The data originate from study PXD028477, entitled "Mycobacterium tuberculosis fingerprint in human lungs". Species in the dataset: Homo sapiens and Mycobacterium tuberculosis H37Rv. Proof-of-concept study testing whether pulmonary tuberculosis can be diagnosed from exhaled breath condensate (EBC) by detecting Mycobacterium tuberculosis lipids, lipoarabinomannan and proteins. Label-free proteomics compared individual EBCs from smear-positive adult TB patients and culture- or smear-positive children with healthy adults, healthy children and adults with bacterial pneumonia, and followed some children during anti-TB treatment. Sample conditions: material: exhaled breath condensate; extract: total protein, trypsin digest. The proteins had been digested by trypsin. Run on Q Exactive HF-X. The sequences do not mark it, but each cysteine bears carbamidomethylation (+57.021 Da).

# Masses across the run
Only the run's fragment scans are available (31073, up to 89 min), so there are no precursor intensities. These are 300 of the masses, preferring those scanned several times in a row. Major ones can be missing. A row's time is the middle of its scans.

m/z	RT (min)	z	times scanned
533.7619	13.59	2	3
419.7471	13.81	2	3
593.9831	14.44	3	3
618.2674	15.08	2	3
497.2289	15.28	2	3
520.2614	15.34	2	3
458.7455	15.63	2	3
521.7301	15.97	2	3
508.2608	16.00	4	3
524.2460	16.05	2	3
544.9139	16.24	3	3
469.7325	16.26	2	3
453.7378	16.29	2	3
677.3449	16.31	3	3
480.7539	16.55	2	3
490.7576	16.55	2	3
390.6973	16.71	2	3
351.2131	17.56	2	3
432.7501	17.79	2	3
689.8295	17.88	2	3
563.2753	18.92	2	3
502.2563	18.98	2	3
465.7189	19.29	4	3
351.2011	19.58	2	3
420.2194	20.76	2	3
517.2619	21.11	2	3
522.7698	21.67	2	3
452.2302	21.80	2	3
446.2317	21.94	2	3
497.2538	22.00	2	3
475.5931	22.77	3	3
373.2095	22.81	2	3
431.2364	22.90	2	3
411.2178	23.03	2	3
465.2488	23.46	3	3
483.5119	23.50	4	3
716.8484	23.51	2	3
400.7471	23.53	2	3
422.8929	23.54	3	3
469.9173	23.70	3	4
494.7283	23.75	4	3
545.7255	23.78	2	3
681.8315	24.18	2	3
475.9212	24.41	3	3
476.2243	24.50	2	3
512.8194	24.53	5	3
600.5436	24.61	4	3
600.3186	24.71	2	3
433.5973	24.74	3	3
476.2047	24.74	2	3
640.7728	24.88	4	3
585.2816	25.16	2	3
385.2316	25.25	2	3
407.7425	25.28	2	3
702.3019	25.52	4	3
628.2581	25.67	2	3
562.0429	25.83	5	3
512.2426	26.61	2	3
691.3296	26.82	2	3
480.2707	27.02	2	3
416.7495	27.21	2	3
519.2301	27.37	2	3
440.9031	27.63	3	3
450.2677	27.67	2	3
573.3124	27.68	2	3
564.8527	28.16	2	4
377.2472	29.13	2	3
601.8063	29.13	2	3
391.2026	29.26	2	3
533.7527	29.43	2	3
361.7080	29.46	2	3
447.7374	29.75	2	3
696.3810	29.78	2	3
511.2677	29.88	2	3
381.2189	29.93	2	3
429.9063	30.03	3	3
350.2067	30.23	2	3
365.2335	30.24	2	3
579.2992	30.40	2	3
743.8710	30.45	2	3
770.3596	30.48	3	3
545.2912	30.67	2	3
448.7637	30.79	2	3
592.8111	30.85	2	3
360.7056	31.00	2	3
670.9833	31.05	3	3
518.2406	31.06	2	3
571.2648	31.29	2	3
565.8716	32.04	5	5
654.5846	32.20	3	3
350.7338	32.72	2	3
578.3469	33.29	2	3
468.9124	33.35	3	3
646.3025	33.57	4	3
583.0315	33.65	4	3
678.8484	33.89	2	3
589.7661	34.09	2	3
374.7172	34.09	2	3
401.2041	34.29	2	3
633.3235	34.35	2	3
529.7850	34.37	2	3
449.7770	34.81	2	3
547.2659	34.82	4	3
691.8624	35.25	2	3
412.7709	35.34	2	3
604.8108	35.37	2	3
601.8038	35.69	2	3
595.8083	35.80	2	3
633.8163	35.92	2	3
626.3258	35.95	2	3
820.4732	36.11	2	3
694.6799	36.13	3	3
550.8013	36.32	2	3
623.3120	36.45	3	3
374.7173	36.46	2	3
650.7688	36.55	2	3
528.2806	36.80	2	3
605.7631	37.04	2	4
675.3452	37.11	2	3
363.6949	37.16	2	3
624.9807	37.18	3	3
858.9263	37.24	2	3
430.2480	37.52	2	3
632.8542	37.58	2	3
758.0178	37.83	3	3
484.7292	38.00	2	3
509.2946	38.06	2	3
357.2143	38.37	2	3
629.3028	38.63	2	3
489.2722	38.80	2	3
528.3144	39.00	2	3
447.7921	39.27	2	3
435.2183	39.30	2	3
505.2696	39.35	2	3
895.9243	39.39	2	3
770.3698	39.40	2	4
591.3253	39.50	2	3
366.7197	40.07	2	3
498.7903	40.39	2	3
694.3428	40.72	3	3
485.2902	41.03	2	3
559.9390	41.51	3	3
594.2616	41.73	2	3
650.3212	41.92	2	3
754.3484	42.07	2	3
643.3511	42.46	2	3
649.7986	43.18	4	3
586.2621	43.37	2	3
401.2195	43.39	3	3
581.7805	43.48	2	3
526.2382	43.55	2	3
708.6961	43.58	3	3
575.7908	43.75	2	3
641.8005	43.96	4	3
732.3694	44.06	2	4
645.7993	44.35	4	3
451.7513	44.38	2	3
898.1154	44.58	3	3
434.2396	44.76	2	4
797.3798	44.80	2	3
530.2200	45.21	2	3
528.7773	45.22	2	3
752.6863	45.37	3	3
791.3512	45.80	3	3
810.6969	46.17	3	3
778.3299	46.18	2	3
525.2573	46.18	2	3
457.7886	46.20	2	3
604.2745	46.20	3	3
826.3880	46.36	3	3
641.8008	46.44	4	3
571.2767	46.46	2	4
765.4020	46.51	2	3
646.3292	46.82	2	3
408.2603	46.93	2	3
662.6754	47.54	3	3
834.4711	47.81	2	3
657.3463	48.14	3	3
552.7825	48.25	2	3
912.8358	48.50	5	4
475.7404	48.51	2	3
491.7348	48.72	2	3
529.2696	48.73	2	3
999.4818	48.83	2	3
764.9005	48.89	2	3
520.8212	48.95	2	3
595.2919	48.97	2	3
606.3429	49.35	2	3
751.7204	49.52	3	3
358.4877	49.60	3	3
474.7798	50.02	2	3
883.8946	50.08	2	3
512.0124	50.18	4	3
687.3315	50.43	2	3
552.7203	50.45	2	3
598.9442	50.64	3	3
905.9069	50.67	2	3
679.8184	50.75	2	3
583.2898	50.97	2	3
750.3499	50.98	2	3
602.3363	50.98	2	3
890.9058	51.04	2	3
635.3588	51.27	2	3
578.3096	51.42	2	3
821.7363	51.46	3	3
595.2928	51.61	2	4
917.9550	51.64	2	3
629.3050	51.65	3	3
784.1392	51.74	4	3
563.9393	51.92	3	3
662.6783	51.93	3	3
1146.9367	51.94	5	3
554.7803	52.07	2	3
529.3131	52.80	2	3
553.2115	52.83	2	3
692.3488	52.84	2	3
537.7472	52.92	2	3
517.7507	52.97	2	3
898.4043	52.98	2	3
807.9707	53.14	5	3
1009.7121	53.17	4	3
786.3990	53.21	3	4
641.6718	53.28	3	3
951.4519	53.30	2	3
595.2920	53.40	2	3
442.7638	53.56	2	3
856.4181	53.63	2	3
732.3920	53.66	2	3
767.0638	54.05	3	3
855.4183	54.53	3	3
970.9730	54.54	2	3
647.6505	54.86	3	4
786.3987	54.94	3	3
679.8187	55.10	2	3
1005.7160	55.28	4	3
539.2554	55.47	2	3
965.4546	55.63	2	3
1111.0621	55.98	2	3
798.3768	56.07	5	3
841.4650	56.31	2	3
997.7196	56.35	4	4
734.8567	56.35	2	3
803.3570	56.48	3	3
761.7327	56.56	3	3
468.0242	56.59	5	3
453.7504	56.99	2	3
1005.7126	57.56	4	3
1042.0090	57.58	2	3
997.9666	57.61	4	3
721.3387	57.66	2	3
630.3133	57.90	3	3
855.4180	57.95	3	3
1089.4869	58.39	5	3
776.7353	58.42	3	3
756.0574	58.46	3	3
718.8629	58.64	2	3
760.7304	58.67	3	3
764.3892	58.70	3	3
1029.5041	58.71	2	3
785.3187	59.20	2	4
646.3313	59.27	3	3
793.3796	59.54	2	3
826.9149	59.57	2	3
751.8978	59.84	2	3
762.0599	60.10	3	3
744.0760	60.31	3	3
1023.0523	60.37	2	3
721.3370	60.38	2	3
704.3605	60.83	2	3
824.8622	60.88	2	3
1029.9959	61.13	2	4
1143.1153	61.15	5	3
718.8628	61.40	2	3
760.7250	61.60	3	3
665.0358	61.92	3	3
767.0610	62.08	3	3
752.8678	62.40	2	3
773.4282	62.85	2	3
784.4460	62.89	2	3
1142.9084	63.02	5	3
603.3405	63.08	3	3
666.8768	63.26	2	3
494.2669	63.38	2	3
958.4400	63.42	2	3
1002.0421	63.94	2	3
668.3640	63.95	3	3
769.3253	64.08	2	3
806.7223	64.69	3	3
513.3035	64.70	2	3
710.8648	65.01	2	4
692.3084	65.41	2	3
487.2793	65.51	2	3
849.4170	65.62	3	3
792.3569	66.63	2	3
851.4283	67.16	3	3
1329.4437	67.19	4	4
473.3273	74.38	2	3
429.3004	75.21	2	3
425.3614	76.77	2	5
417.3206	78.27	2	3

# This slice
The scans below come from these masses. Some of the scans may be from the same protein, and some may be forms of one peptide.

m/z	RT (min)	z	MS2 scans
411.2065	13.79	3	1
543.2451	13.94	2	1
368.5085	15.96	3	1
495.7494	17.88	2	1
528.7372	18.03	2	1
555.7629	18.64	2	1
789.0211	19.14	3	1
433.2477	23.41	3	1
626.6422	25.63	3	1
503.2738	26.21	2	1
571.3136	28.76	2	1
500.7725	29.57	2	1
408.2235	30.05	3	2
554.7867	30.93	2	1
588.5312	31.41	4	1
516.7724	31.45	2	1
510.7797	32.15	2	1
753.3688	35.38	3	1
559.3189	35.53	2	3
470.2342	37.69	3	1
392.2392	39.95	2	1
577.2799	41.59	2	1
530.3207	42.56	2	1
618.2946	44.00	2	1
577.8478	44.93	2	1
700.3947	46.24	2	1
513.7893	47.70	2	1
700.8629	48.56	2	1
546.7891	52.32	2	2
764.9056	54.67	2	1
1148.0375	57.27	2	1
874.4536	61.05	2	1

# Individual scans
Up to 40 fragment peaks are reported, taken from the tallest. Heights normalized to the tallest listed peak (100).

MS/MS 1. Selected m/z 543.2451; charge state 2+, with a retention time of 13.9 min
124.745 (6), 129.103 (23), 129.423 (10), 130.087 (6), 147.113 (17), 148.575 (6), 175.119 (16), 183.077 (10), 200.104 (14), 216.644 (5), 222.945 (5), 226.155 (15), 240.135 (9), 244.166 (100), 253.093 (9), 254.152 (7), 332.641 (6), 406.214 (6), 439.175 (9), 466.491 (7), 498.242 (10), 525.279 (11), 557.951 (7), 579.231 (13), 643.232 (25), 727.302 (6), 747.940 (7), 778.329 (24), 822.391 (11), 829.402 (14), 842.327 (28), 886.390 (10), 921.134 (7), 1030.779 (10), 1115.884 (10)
Sequence: AQGM[Oxidation]WHDPK
P(correct): 98%
Source protein: Aconitate hydratase A (acn, O53166, Mycobacterium tuberculosis)
Matched peaks:
147.113 y1
244.166 y2
886.390 y7
200.104 b2
727.302 b6
842.327 b7
129.103 y1-H2O
130.087 y1-NH3
226.155 y2-H2O
822.391 y7-CH4SO
183.077 b2-NH3
778.329 b7-CH4SO
253.093 internal HD
439.175 internal WHD

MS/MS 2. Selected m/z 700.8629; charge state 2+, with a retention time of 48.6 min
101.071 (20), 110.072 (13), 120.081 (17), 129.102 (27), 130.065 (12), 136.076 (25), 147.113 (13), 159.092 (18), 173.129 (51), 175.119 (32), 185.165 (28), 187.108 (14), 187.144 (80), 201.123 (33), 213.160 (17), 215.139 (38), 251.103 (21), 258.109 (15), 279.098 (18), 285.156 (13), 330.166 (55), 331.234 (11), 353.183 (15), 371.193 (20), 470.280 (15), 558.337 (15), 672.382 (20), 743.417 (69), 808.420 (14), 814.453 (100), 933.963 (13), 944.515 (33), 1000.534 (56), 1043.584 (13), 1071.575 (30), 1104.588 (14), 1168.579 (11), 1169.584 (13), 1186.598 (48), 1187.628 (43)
Sequence: TLDAWAANLQAAR
P(correct): 90%
Source protein: Mycolic acid methyltransferase MmaA1 (mmaA1, P9WPB1, Mycobacterium tuberculosis)
Matched peaks:
175.119 y1
558.337 y5
672.382 y6
743.417 y7
814.453 y8
1000.534 y9
1071.575 y10
1186.598 y11
215.139 b2
330.166 b3
1168.579 y11-H2O
187.144 a2
101.071 Imm-Q
159.092 Imm-W
1169.584 y11-H2O M+1

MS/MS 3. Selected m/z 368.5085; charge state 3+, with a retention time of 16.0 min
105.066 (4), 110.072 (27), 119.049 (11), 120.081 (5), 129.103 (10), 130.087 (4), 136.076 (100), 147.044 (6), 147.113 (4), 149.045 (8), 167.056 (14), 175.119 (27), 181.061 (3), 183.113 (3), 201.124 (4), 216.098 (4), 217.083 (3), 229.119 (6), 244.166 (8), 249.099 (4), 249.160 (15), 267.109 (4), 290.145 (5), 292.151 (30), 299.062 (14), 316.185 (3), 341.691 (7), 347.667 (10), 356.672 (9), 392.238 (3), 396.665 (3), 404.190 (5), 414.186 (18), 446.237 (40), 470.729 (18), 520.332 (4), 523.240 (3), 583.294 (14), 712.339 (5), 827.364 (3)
Sequence: YLDEHGVDR
P(correct): 99%
Source protein: Aconitate hydratase A (acn, O53166, Mycobacterium tuberculosis)
Matched peaks:
175.119 y1
290.145 y2
446.237 y4
583.294 y5
292.151 y5++
712.339 y6
356.672 y6++
827.364 y7
414.186 y7++
470.729 y8++
347.667 y6-H2O++
249.160 a2
201.124 internal LD-CO
229.119 internal LD
249.099 internal EH-H2O
267.109 internal EH
110.072 Imm-H
136.076 Imm-Y

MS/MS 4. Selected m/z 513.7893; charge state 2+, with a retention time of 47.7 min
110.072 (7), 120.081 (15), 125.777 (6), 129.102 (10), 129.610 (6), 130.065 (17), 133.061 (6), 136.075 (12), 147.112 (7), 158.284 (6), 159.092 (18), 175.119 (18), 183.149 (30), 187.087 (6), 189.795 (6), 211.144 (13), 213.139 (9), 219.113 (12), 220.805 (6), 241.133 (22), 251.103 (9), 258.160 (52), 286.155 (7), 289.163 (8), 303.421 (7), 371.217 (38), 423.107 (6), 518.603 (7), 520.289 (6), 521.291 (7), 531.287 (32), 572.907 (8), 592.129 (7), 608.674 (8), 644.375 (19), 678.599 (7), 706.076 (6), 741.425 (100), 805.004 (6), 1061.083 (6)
Sequence: WVPLLENR
P(correct): 99%
Source protein: Polyphosphate glucokinase (ppgK, P9WIN1, Mycobacterium tuberculosis)
Matched peaks:
175.119 y1
289.163 y2
531.287 y4
644.375 y5
741.425 y6
371.217 y6++
286.155 b2
258.160 a2
183.149 internal PL-CO
211.144 internal PL
159.092 Imm-W

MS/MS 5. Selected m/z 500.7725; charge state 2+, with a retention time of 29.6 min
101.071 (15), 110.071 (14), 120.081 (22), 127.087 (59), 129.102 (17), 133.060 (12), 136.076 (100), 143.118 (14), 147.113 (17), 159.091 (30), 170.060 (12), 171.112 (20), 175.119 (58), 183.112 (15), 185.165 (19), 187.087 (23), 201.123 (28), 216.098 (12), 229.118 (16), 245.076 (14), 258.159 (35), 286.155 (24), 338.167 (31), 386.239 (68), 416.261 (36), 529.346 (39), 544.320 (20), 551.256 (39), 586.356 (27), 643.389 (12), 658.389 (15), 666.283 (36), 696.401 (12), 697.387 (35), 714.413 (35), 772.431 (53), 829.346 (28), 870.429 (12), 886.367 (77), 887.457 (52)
Sequence: IDNELGLAR
P(correct): 99%
Source protein: 1,4-beta-xylanase (Rv3096, I6YB54, Mycobacterium tuberculosis)
Matched peaks:
175.119 y1
416.261 y4
529.346 y5
658.389 y6
772.431 y7
887.457 y8
229.118 b2
870.429 y8-NH3
201.123 a2
Further peaks fit a co-eluting peptide: LGYDNFDR/2 at m/z 500.23, with b2 171.112, y4 551.256, y5 666.283, y6 829.346, y7 886.367

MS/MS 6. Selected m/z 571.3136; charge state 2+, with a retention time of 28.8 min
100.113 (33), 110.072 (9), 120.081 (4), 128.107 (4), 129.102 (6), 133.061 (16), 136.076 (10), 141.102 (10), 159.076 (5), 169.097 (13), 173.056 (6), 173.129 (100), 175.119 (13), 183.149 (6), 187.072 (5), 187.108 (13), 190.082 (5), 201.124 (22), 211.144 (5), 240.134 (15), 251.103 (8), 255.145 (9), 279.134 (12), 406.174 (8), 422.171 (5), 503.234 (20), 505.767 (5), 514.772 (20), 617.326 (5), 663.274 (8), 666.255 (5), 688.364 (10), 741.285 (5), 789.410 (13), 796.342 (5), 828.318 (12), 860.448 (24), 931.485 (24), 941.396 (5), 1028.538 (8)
Sequence: IPAATAEALER
P(correct): 99%
Source protein: Phenolphthiocerol/phthiocerol polyketide synthase subunit E (ppsE, P9WQE1, Mycobacterium tuberculosis)
Matched peaks:
175.119 y1
617.326 y5
688.364 y6
789.410 y7
860.448 y8
931.485 y9
1028.538 y10
514.772 y10++
211.144 b2
505.767 y10-H2O++
183.149 a2
240.134 internal PAA

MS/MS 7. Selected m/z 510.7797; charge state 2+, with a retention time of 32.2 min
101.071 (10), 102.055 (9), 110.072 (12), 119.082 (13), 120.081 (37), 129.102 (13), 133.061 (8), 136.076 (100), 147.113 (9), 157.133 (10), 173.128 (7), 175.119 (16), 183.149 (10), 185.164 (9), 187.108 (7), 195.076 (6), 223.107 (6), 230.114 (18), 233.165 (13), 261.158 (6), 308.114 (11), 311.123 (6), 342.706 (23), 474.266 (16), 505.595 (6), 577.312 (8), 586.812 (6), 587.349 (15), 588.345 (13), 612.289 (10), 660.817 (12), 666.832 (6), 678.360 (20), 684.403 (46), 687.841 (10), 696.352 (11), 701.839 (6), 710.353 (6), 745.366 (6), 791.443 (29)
Sequence: TQLTMLSAR
P(correct): 99%
Source protein: Mce-family protein Mce1A (mce1A, Q79FZ9, Mycobacterium tuberculosis)
Matched peaks:
175.119 y1
577.312 y5
678.360 y6
791.443 y7
230.114 b2
101.071 Imm-Q

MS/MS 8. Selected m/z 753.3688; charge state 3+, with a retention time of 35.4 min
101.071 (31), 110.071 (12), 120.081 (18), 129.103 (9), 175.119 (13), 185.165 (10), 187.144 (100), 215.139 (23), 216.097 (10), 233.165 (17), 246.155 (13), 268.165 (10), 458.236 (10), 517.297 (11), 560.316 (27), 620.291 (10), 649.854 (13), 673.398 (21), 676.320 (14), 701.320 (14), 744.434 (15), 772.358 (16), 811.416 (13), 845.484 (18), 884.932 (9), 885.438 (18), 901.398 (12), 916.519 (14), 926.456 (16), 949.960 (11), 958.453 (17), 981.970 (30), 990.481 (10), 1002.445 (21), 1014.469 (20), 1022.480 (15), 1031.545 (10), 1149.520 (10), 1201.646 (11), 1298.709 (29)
Sequence: TLQM[Oxidation]M[Oxidation]GEHPGLDATAIQTVGR
P(correct): 99%
Source protein: Catechol O-methyltransferase (Rv0187, O07431, Mycobacterium tuberculosis)
Matched peaks:
175.119 y1
560.316 y5
673.398 y6
744.434 y7
845.484 y8
916.519 y9
1031.545 y10
1201.646 y12
1298.709 y13
649.854 y13++
811.416 y16++
884.932 y17++
958.453 y18++
1022.480 y19++
215.139 b2
926.456 y18-CH4SO++
990.481 y19-CH4SO++
187.144 a2
268.165 internal PGL
101.071 Imm-Q
110.071 Imm-H
885.438 y17++ M+1
Further peaks fit a co-eluting peptide: ALTAFTEAGGEPDAR/2 at m/z 753.37, with y2 246.155, y4 458.236, y7 701.320, y8 772.358, y9 901.398, y10 1002.445, y11 1149.520

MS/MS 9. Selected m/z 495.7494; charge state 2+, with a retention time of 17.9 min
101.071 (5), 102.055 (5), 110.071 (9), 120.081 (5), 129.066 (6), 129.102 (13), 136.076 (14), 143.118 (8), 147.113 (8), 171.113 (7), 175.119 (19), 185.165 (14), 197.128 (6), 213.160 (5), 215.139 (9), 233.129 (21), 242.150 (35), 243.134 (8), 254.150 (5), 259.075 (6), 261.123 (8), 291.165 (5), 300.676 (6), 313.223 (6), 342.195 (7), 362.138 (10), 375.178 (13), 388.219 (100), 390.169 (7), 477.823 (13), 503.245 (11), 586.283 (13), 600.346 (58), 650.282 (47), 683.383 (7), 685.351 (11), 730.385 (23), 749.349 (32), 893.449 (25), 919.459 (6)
Sequence: AGLVM[Oxidation]DPGSK
P(correct): 99%
Source protein: Mce-family protein Mce1A (mce1A, Q79FZ9, Mycobacterium tuberculosis)
Matched peaks:
147.113 y1
291.165 y3
388.219 y4
503.245 y5
650.282 y6
749.349 y7
375.178 y7++
919.459 y9
129.066 b2
242.150 b3
129.102 y1-H2O
586.283 y6-CH4SO
685.351 y7-CH4SO
101.071 a2
143.118 internal GL-CO
171.113 internal GL
185.165 internal LV-CO
213.160 internal LV
362.138 internal VM[Oxidation]D

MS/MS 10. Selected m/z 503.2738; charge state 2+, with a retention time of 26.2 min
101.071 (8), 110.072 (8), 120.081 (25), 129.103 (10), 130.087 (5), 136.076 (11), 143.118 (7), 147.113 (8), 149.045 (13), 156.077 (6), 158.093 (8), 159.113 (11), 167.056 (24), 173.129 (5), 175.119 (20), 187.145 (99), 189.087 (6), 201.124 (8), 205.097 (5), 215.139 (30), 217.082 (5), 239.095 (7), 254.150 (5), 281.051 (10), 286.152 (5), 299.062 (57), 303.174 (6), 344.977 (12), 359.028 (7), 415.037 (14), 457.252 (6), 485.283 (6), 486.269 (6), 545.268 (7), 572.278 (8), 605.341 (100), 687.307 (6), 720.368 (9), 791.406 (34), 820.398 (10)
Sequence: TLADPAYVR
P(correct): 98%
Source protein: Phenolphthiocerol/phthiocerol polyketide synthase subunit E (ppsE, P9WQE1, Mycobacterium tuberculosis)
Matched peaks:
175.119 y1
605.341 y5
303.174 y5++
720.368 y6
791.406 y7
215.139 b2
158.093 y1-NH3
187.145 a2
136.076 Imm-Y

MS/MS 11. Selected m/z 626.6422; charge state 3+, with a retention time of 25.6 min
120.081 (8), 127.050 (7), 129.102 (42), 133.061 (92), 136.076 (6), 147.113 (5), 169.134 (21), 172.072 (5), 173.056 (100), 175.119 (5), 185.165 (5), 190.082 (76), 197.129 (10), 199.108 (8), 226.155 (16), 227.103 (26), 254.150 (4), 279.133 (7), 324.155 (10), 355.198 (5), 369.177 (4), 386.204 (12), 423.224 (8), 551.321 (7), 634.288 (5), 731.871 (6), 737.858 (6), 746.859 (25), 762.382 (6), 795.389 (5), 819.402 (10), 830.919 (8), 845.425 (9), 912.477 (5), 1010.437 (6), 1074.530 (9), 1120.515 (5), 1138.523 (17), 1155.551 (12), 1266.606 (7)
Sequence: KPPYFEGM[Oxidation]TAKPEPVGN
P(correct): 99%
Source protein: Aconitate hydratase A (acn, O53166, Mycobacterium tuberculosis)
Matched peaks:
133.061 y1
190.082 y2
386.204 y4
912.477 y9
226.155 b2
762.382 b6
819.402 b7
1138.523 b10
746.859 b13++
795.389 b14++
172.072 y2-H2O
173.056 y2-NH3
369.177 y4-NH3
1074.530 b10-CH4SO
1120.515 b10-H2O
737.858 b13-H2O++
169.134 internal PV-CO
197.129 internal PV
199.108 internal PE-CO
227.103 internal PE
254.150 internal PVG
324.155 internal PEP
355.198 internal KPE
423.224 internal PEPV
634.288 internal PPYFE
120.081 Imm-F
136.076 Imm-Y

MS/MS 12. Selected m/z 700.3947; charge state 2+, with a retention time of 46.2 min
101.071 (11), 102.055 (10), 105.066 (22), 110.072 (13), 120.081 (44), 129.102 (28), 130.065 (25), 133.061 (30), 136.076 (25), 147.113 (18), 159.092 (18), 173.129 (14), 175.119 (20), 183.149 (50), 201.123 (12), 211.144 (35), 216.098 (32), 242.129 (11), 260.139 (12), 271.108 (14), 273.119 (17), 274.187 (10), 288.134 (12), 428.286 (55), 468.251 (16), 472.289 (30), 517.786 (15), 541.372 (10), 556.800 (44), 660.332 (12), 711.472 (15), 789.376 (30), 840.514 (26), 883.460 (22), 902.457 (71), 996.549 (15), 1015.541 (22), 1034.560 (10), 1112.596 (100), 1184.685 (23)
Sequence: SQGSTVEGILPIAK
P(correct): 99%
Source protein: 1,4-beta-xylanase (Rv3096, I6YB54, Mycobacterium tuberculosis)
Matched peaks:
147.113 y1
428.286 y4
541.372 y5
711.472 y7
840.514 y8
1184.685 y12
216.098 b2
273.119 b3
129.102 y1-H2O
201.123 y2-NH3
101.071 Imm-Q
102.055 Imm-E
Further peaks fit a co-eluting peptide: WTPILEQEEVR/2 at m/z 700.37, with y1 175.119, y2 274.187, b2 288.134, y5 660.332, y6 789.376, y7 902.457, y8 1015.541, y9 1112.596

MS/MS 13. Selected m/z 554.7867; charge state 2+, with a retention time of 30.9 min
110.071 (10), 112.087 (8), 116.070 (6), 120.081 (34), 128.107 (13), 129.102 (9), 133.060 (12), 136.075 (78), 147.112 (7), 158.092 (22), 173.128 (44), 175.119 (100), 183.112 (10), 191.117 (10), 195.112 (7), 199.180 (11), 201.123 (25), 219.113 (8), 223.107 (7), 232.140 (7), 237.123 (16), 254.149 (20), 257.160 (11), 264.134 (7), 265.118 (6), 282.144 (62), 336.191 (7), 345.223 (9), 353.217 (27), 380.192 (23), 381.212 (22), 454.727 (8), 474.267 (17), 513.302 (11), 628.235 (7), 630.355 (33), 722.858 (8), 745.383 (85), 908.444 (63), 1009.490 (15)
Sequence: VTYN[Deamidated]GVEIGR
P(correct): 99%
Source protein: Mce-family protein Mce1A (mce1A, Q79FZ9, Mycobacterium tuberculosis)
Matched peaks:
175.119 y1
232.140 y2
345.223 y3
474.267 y4
630.355 y6
745.383 y7
908.444 y8
454.727 y8++
1009.490 y9
201.123 b2
158.092 y1-NH3
183.112 b2-H2O
173.128 a2
336.191 a3
237.123 internal TY-CO
265.118 internal TY
112.087 Imm-R-NH3
136.075 Imm-Y

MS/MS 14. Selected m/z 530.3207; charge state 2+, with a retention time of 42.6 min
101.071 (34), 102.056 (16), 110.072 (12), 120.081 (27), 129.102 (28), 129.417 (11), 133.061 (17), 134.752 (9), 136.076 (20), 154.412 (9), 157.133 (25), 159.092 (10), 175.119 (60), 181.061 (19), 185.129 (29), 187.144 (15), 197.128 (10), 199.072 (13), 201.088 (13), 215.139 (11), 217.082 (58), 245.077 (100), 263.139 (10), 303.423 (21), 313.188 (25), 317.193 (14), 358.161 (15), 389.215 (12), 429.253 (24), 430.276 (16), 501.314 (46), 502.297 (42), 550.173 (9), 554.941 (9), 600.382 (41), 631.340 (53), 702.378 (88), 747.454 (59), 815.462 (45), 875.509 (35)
Sequence: LAQFVAIAAR
P(correct): 99%
Source protein: 1,4-beta-xylanase (Rv3096, I6YB54, Mycobacterium tuberculosis)
Matched peaks:
175.119 y1
317.193 y3
430.276 y4
501.314 y5
600.382 y6
747.454 y7
875.509 y8
185.129 b2
313.188 b3
157.133 a2
101.071 Imm-Q
120.081 Imm-F

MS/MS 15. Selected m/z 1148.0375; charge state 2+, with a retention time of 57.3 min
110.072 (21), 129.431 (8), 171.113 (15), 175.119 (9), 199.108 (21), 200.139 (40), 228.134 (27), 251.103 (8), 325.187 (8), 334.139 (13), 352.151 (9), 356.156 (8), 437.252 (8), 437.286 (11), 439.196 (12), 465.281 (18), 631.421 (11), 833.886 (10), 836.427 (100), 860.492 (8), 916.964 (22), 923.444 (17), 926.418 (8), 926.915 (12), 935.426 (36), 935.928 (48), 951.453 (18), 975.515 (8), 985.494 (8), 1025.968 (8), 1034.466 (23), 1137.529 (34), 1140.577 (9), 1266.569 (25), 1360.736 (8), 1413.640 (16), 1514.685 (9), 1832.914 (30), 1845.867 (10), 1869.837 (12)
Sequence: NLPTPSGNTFEWDPNSTYVR
P(correct): 99%
Source protein: Aconitate hydratase A (acn, O53166, Mycobacterium tuberculosis)
Matched peaks:
175.119 y1
437.252 y3
836.427 y7
951.453 y8
1137.529 y9
1266.569 y10
1413.640 y11
1514.685 y12
1869.837 y16
935.426 y16++
1034.466 y18++
228.134 b2
325.187 b3
926.418 y16-H2O++
926.915 y16-NH3++
1025.968 y18-NH3++
200.139 a2
171.113 internal PT-CO
199.108 internal PT
334.139 internal STY-H2O
352.151 internal STY
356.156 internal PSGN
935.928 y16++ M+1

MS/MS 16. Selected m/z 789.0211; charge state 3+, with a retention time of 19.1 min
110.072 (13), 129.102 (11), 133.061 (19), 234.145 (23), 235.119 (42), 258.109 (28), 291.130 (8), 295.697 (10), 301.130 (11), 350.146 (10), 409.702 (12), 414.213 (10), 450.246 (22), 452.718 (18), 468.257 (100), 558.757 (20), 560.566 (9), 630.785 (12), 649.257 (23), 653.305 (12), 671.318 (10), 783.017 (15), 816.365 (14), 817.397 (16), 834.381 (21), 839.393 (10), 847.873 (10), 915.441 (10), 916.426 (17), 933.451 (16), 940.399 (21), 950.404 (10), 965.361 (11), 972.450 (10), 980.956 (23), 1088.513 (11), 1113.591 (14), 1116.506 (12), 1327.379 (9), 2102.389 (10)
Sequence: EQIYHYVGN[Deamidated]GSPDSPHDPHSK
P(correct): 90%
Source protein: Aconitate hydratase A (acn, O53166, Mycobacterium tuberculosis)
Matched peaks:
234.145 y2
468.257 y4
817.397 y7
452.718 y8++
1116.506 y10
558.757 y10++
630.785 y12++
847.873 y16++
258.109 b2
671.318 b5
834.381 b6
933.451 b7
129.102 y1-H2O
450.246 y4-H2O
653.305 b5-H2O
816.365 b6-H2O
915.441 b7-H2O
916.426 b7-NH3
972.450 b8-H2O
940.399 b17-H2O++
783.017 precursor-H2O+++
235.119 internal PH
301.130 internal YH
350.146 internal PHD
414.213 internal IYH
649.257 internal PDSPHD
110.072 Imm-H

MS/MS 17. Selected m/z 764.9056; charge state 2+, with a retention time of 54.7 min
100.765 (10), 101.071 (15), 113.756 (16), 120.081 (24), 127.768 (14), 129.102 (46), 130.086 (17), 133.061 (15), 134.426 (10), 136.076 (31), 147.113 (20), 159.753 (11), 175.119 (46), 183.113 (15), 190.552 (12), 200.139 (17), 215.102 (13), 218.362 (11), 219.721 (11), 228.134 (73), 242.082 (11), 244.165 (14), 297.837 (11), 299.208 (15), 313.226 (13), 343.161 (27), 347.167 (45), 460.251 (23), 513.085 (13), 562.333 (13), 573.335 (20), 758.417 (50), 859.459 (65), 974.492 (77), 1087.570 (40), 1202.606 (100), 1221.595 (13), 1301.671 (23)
Sequence: GGIVDLDTGQLIGDR
P(correct): 99%
Source protein: Polyphosphate glucokinase (ppgK, P9WIN1, Mycobacterium tuberculosis)
Matched peaks:
175.119 y1
347.167 y3
460.251 y4
573.335 y5
758.417 y7
859.459 y8
974.492 y9
1087.570 y10
1202.606 y11
1301.671 y12
228.134 b3
200.139 a3
215.102 internal VD
101.071 Imm-Q

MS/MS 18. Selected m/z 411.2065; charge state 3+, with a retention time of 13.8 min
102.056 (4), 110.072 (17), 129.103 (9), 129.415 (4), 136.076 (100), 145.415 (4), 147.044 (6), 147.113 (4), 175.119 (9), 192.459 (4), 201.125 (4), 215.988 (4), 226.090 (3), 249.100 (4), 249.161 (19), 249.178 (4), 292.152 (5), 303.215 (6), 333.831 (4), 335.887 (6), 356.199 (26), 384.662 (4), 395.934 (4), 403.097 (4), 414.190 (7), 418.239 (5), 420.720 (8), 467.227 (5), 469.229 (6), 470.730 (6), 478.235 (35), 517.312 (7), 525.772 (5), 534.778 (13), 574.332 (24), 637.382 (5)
Relative to scan 3, this peptide measures about 128.09 Da heavier. Moved by the same mass, divided by the ion's charge: scan 3's y1 to 303.215 (y2 here), y2 to 418.239 (y3 here), y4 to 574.332 (y5 here), y5++ to 356.199 (y6++ here), y6++ to 420.720 (y7++ here).
Sequence: YLDEHGVDRK
P(correct): 99%
Source protein: Aconitate hydratase A (acn, O53166, Mycobacterium tuberculosis)
Matched peaks:
147.113 y1
303.215 y2
418.239 y3
517.312 y4
574.332 y5
356.199 y6++
420.720 y7++
478.235 y8++
534.778 y9++
129.103 y1-H2O
469.229 y8-H2O++
525.772 y9-H2O++
249.161 a2
102.056 Imm-E
110.072 Imm-H
136.076 Imm-Y

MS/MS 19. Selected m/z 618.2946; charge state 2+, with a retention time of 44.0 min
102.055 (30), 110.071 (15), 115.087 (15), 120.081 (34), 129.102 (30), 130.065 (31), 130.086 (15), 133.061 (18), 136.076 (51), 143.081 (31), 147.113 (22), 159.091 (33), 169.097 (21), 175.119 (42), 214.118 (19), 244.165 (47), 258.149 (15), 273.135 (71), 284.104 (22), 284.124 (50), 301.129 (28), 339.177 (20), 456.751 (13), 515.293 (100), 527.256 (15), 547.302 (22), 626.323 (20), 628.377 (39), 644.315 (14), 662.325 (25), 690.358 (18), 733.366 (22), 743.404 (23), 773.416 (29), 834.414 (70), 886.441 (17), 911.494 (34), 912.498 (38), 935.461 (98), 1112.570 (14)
Sequence: NWTTADLAGMR
P(correct): 99%
Source protein: ATP phosphoribosyltransferase (hisG, P9WMN1, Mycobacterium tuberculosis)
Matched peaks:
175.119 y1
547.302 y5
662.325 y6
733.366 y7
834.414 y8
935.461 y9
301.129 b2
644.315 y6-H2O
284.104 b2-NH3
273.135 a2
159.091 Imm-W
Further peaks fit a co-eluting peptide: AAAAGGQVIAEPADIPSVGR/3 at m/z 617.33, with b2 143.081, b3 214.118, y5 515.293, b7 527.256, b8 626.323, y6 628.377, y7 743.404, y9 911.494

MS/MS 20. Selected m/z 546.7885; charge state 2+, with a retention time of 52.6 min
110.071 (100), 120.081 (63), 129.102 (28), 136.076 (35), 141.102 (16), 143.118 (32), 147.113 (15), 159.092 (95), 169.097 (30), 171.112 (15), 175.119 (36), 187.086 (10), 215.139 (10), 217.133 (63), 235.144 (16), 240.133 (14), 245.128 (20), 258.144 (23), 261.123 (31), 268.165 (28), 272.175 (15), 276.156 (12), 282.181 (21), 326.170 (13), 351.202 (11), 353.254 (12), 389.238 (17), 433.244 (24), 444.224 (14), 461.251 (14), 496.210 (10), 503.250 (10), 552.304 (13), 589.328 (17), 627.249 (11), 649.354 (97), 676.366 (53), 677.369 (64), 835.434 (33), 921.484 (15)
Sequence: SGLWPYLEK
P(correct): 99%
Source protein: Aconitate hydratase A (acn, O53166, Mycobacterium tuberculosis)
Matched peaks:
147.113 y1
276.156 y2
389.238 y3
552.304 y4
649.354 y5
835.434 y6
258.144 b3
444.224 b4
129.102 y1-H2O
240.133 b3-H2O
503.250 internal PYLE
136.076 Imm-Y
159.092 Imm-W

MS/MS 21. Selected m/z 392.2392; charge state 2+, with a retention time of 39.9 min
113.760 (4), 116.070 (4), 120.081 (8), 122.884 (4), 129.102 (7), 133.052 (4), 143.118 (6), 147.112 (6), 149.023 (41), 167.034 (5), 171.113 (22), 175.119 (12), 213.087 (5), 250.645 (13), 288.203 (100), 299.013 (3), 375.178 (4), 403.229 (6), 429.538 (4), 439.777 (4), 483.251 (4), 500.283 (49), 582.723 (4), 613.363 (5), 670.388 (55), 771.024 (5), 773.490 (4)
Sequence: IGLPDIR
P(correct): 98%
Source protein: Phenolphthiocerol/phthiocerol polyketide synthase subunit E (ppsE, P9WQE1, Mycobacterium tuberculosis)
Matched peaks:
175.119 y1
288.203 y2
403.229 y3
500.283 y4
250.645 y4++
613.363 y5
670.388 y6
171.113 b2
483.251 y4-NH3
143.118 a2
213.087 internal PD

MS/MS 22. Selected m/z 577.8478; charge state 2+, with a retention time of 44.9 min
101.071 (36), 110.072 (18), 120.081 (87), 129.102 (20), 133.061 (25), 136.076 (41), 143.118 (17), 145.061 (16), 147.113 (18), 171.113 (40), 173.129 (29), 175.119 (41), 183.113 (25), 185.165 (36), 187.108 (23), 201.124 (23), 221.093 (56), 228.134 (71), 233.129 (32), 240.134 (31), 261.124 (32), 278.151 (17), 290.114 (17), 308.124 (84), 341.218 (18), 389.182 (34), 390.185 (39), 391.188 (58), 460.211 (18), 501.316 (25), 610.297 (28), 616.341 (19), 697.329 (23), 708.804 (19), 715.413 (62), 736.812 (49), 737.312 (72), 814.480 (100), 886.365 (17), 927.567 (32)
Sequence: GAVIVVDNVIR
P(correct): 99%
Source protein: Catechol O-methyltransferase (Rv0187, O07431, Mycobacterium tuberculosis)
Matched peaks:
175.119 y1
501.316 y4
616.341 y5
715.413 y6
814.480 y7
927.567 y8
228.134 b3
341.218 b4
101.071 a2

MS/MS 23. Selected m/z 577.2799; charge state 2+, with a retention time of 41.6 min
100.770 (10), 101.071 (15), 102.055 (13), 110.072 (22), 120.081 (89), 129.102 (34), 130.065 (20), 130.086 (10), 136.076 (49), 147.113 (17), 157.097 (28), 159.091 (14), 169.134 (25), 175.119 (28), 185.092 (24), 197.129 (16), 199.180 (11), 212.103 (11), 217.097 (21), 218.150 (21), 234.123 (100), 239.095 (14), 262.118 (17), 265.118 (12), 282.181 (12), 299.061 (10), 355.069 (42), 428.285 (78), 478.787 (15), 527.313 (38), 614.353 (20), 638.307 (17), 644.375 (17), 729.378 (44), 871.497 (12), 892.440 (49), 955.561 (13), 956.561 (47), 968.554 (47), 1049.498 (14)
Sequence: NFYDADPLAK
P(correct): 99%
Source protein: Mce-family protein Mce1A (mce1A, Q79FZ9, Mycobacterium tuberculosis)
Matched peaks:
147.113 y1
218.150 y2
428.285 y4
614.353 y6
729.378 y7
892.440 y8
262.118 b2
129.102 y1-H2O
130.086 y1-NH3
234.123 a2
282.181 internal PLA
120.081 Imm-F
136.076 Imm-Y

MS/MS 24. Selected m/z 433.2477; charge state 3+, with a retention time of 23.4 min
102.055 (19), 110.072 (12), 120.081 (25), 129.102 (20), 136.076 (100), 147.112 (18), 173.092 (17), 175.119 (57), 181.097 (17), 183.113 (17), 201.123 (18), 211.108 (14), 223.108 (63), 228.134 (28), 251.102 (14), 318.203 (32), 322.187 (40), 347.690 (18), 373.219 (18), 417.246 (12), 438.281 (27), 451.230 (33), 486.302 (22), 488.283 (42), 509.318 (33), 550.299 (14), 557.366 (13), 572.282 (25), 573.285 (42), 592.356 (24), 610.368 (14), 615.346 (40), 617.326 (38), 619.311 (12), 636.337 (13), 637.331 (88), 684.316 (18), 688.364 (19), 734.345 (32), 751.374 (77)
Against scan 6, the neutral mass is about 156.11 Da heavier. Shared peaks include scan 6's y1, y5 and y6.
Sequence: RIPAATAEALER
P(correct): 99%
Source protein: Phenolphthiocerol/phthiocerol polyketide synthase subunit E (ppsE, P9WQE1, Mycobacterium tuberculosis)
Matched peaks:
175.119 y1
417.246 y3
488.283 y4
617.326 y5
688.364 y6
438.281 b4
509.318 b5
610.368 b6
592.356 b6-H2O
102.055 Imm-E

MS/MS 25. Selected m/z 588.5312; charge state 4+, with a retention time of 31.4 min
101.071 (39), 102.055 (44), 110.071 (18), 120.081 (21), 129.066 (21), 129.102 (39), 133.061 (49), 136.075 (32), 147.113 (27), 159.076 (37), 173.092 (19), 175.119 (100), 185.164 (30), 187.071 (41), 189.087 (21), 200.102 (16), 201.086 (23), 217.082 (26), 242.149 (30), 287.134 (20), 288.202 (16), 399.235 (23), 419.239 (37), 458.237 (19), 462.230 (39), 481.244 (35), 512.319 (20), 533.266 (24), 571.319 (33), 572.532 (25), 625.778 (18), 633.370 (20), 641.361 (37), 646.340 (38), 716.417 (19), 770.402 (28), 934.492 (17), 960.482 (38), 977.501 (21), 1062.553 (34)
Sequence: RLEIEEM[Oxidation]ALSKEEDEASAER
P(correct): 90%
Source protein: Chaperone protein ClpB (clpB, P9WPD1, Mycobacterium tuberculosis)
Matched peaks:
175.119 y1
462.230 y4
533.266 y5
625.778 y11++
399.235 b3
512.319 b4
641.361 b5
770.402 b6
287.134 y2-NH3
572.532 precursor-CH4SO++++
102.055 Imm-E

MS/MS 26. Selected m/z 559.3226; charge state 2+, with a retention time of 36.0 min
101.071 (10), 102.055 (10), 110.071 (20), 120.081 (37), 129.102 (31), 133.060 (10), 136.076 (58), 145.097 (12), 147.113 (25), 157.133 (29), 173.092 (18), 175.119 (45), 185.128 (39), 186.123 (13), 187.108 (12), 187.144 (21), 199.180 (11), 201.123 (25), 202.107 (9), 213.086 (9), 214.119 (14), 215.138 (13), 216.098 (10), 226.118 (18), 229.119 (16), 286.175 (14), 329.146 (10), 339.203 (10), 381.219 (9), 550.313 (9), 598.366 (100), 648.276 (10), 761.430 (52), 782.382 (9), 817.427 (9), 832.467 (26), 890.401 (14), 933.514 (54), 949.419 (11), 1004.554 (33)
Sequence: IATAYPNLVR
P(correct): 99%
Source protein: ATP phosphoribosyltransferase (hisG, P9WMN1, Mycobacterium tuberculosis)
Matched peaks:
175.119 y1
598.366 y5
761.430 y6
381.219 y6++
832.467 y7
933.514 y8
1004.554 y9
185.128 b2
286.175 b3
339.203 b4-H2O
157.133 a2
550.313 precursor-H2O++
145.097 internal AT-CO
173.092 internal AT
136.076 Imm-Y

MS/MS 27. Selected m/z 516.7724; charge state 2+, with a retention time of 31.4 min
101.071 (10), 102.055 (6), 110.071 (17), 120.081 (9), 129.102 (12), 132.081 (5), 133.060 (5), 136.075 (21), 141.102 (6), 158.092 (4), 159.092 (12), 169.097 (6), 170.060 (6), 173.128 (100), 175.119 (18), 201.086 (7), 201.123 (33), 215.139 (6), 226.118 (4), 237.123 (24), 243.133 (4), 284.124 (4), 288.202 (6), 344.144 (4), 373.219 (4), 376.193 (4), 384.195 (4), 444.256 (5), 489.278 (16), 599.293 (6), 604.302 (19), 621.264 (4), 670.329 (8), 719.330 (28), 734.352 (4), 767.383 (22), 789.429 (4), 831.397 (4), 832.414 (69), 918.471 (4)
Sequence: TVLDDLNSR
P(correct): 99%
Source protein: Mce-family protein Mce1A (mce1A, Q79FZ9, Mycobacterium tuberculosis)
Matched peaks:
175.119 y1
376.193 y3
489.278 y4
604.302 y5
719.330 y6
832.414 y7
201.123 b2
158.092 y1-NH3
173.128 a2
344.144 internal LDD

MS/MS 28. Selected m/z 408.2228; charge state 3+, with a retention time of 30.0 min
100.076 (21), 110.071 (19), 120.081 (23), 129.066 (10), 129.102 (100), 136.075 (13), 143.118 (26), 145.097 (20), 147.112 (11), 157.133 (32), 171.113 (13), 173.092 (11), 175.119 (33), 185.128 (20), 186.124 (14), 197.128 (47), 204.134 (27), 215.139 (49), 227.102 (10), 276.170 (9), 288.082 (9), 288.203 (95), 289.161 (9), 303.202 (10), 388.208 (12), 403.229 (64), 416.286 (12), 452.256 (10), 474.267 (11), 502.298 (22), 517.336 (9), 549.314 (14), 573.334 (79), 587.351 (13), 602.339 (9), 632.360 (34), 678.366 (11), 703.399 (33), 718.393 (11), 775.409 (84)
Sequence: ATFKPEFINR
P(correct): 99%
Source protein: Chaperone protein ClpB (clpB, P9WPD1, Mycobacterium tuberculosis)
Matched peaks:
175.119 y1
289.161 y2
549.314 y4
775.409 y6
388.208 y6++
452.256 y7++
173.092 b2
145.097 a2
120.081 Imm-F

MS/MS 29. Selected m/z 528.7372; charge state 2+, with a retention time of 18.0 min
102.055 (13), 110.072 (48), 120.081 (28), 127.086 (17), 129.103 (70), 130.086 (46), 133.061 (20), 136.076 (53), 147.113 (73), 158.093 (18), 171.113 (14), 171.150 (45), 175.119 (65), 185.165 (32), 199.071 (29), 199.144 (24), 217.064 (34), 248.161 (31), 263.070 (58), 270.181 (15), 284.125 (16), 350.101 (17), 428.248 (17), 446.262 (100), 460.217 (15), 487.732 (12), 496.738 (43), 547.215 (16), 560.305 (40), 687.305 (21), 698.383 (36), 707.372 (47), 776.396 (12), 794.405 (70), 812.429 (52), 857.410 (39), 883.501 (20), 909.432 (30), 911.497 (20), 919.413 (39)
Sequence: M[Oxidation]DSFNPTTK
P(correct): 99%
Source protein: Chaperone protein ClpB (clpB, P9WPD1, Mycobacterium tuberculosis)
Matched peaks:
147.113 y1
248.161 y2
446.262 y4
560.305 y5
707.372 y6
794.405 y7
909.432 y8
263.070 b2
350.101 b3
129.103 y1-H2O
130.086 y1-NH3
428.248 y4-H2O
776.396 y7-H2O
199.071 b2-CH4SO
547.215 b5-CH4SO
496.738 precursor-CH4SO++
460.217 internal FNPT
120.081 Imm-F

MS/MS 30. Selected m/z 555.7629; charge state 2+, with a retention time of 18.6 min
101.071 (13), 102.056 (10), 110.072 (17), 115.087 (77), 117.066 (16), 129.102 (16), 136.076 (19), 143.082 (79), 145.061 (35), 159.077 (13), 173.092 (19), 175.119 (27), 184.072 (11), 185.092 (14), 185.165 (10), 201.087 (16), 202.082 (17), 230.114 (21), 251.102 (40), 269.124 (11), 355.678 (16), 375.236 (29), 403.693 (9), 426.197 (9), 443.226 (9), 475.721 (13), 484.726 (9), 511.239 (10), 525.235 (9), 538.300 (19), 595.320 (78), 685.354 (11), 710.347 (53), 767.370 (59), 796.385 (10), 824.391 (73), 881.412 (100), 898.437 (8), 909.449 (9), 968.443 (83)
Sequence: AASGGGN[Deamidated]GYSLR
P(correct): 99%
Source protein: Mce-family protein Mce1A (mce1A, Q79FZ9, Mycobacterium tuberculosis)
Matched peaks:
175.119 y1
375.236 y3
538.300 y4
595.320 y5
710.347 y6
355.678 y6++
767.370 y7
824.391 y8
881.412 y9
968.443 y10
484.726 y10++
143.082 b2
230.114 b3
403.693 y8-H2O++
475.721 y10-H2O++
511.239 y11-H2O++
269.124 b4-H2O
115.087 a2
117.066 internal SG-CO
145.061 internal SG
159.077 internal AS
184.072 internal SGG-H2O
202.082 internal SGG
251.102 internal YS
136.076 Imm-Y

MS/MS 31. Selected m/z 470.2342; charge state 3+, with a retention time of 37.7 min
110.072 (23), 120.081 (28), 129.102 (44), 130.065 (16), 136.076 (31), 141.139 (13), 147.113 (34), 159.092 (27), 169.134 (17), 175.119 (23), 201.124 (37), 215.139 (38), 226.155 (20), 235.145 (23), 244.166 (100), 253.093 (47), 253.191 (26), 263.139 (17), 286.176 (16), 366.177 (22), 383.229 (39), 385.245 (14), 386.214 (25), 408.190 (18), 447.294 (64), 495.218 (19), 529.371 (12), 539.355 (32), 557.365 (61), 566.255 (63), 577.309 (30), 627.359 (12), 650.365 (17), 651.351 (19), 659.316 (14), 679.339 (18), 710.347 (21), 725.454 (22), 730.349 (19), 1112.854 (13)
Sequence: DHIEAIANWDPK
P(correct): 99%
Source protein: Aconitate hydratase A (acn, O53166, Mycobacterium tuberculosis)
Matched peaks:
147.113 y1
244.166 y2
659.316 y5
730.349 y6
253.093 b2
366.177 b3
495.218 b4
566.255 b5
679.339 b6
129.102 y1-H2O
226.155 y2-H2O
110.072 Imm-H
159.092 Imm-W

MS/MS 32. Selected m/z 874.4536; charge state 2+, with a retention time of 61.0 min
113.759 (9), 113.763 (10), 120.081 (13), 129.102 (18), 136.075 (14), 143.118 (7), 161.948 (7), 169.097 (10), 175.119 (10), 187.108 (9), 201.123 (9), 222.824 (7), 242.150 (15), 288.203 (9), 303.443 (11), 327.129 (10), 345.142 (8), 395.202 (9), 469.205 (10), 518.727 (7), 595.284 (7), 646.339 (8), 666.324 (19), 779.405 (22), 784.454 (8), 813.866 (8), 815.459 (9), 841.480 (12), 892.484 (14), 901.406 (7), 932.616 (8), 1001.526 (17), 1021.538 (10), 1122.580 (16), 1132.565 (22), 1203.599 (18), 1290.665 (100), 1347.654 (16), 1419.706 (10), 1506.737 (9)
Sequence: GALSEPATEILAEAGYR
P(correct): 90%
Source protein: ATP phosphoribosyltransferase (hisG, P9WMN1, Mycobacterium tuberculosis)
Matched peaks:
175.119 y1
395.202 y3
595.284 y5
666.324 y6
779.405 y7
892.484 y8
1021.538 y9
1122.580 y10
1290.665 y12
1419.706 y13
1506.737 y14
242.150 b3
169.097 internal PA
201.123 internal LS
136.075 Imm-Y

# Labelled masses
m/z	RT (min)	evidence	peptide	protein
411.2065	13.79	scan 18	YLDEHGVDRK	acn
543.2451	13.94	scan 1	AQGM[Oxidation]WHDPK	acn
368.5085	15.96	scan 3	YLDEHGVDR	acn
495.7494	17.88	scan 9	AGLVM[Oxidation]DPGSK	mce1A
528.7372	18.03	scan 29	M[Oxidation]DSFNPTTK	clpB
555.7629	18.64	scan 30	AASGGGN[Deamidated]GYSLR	mce1A
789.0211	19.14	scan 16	EQIYHYVGN[Deamidated]GSPDSPHDPHSK	acn
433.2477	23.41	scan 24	RIPAATAEALER	ppsE
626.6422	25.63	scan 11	KPPYFEGM[Oxidation]TAKPEPVGN	acn
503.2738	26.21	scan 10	TLADPAYVR	ppsE
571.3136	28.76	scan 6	IPAATAEALER	ppsE
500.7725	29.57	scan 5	IDNELGLAR	1,4-beta-xylanase (I6YB54)
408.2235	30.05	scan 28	ATFKPEFINR	clpB
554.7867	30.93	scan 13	VTYN[Deamidated]GVEIGR	mce1A
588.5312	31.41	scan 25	RLEIEEM[Oxidation]ALSKEEDEASAER	clpB
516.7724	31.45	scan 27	TVLDDLNSR	mce1A
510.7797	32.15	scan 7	TQLTMLSAR	mce1A
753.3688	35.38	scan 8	TLQM[Oxidation]M[Oxidation]GEHPGLDATAIQTVGR	Rv0187
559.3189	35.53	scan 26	IATAYPNLVR	hisG
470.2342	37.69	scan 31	DHIEAIANWDPK	acn
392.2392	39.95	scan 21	IGLPDIR	ppsE
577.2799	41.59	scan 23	NFYDADPLAK	mce1A
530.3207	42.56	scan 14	LAQFVAIAAR	1,4-beta-xylanase (I6YB54)
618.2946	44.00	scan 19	NWTTADLAGMR	hisG
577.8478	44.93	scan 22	GAVIVVDNVIR	Rv0187
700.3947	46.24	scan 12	SQGSTVEGILPIAK	1,4-beta-xylanase (I6YB54)
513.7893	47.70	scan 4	WVPLLENR	ppgK
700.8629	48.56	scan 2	TLDAWAANLQAAR	mmaA1
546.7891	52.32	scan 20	SGLWPYLEK	acn
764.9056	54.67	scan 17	GGIVDLDTGQLIGDR	ppgK
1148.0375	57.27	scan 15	NLPTPSGNTFEWDPNSTYVR	acn
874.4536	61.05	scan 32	GALSEPATEILAEAGYR	hisG

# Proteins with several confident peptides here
- Scans 1, 3, 11, 15, 16, 18, 20 and 31: 8 peptides of Aconitate hydratase A (acn, O53166, Mycobacterium tuberculosis). These scans cover residues 59-70, 340-348, 389-409, 527-535, 667-703 and 737-746 of its 943 residues.
- Scans 4 and 17: 2 peptides of Polyphosphate glucokinase (ppgK, P9WIN1, Mycobacterium tuberculosis). These scans cover residues 32-46 and 231-238 of its 265 residues.
- Scans 5, 12 and 14: 3 peptides of 1,4-beta-xylanase (Rv3096, I6YB54, Mycobacterium tuberculosis). These scans cover residues 75-83, 110-119 and 300-313 of its 379 residues.
- Scans 6, 10, 21 and 24: 4 peptides of Phenolphthiocerol/phthiocerol polyketide synthase subunit E (ppsE, P9WQE1, Mycobacterium tuberculosis). These scans cover residues 54-62, 1051-1057 and 1433-1444 of its 1488 residues.
- Scans 7, 9, 13, 23, 27 and 30: 6 peptides of Mce-family protein Mce1A (mce1A, Q79FZ9, Mycobacterium tuberculosis). These scans cover residues 45-73, 195-203 and 301-322 of its 454 residues.
- Scans 8 and 22: 2 peptides of Catechol O-methyltransferase (Rv0187, O07431, Mycobacterium tuberculosis). These scans cover residues 159-169 and 188-208 of its 220 residues.
- Scans 19, 26 and 32: 3 peptides of ATP phosphoribosyltransferase (hisG, P9WMN1, Mycobacterium tuberculosis). These scans cover residues 10-26 and 101-121 of its 284 residues.
- Scans 25, 28 and 29: 3 peptides of Chaperone protein ClpB (clpB, P9WPD1, Mycobacterium tuberculosis). These scans cover residues 1-9, 422-441 and 737-746 of its 848 residues.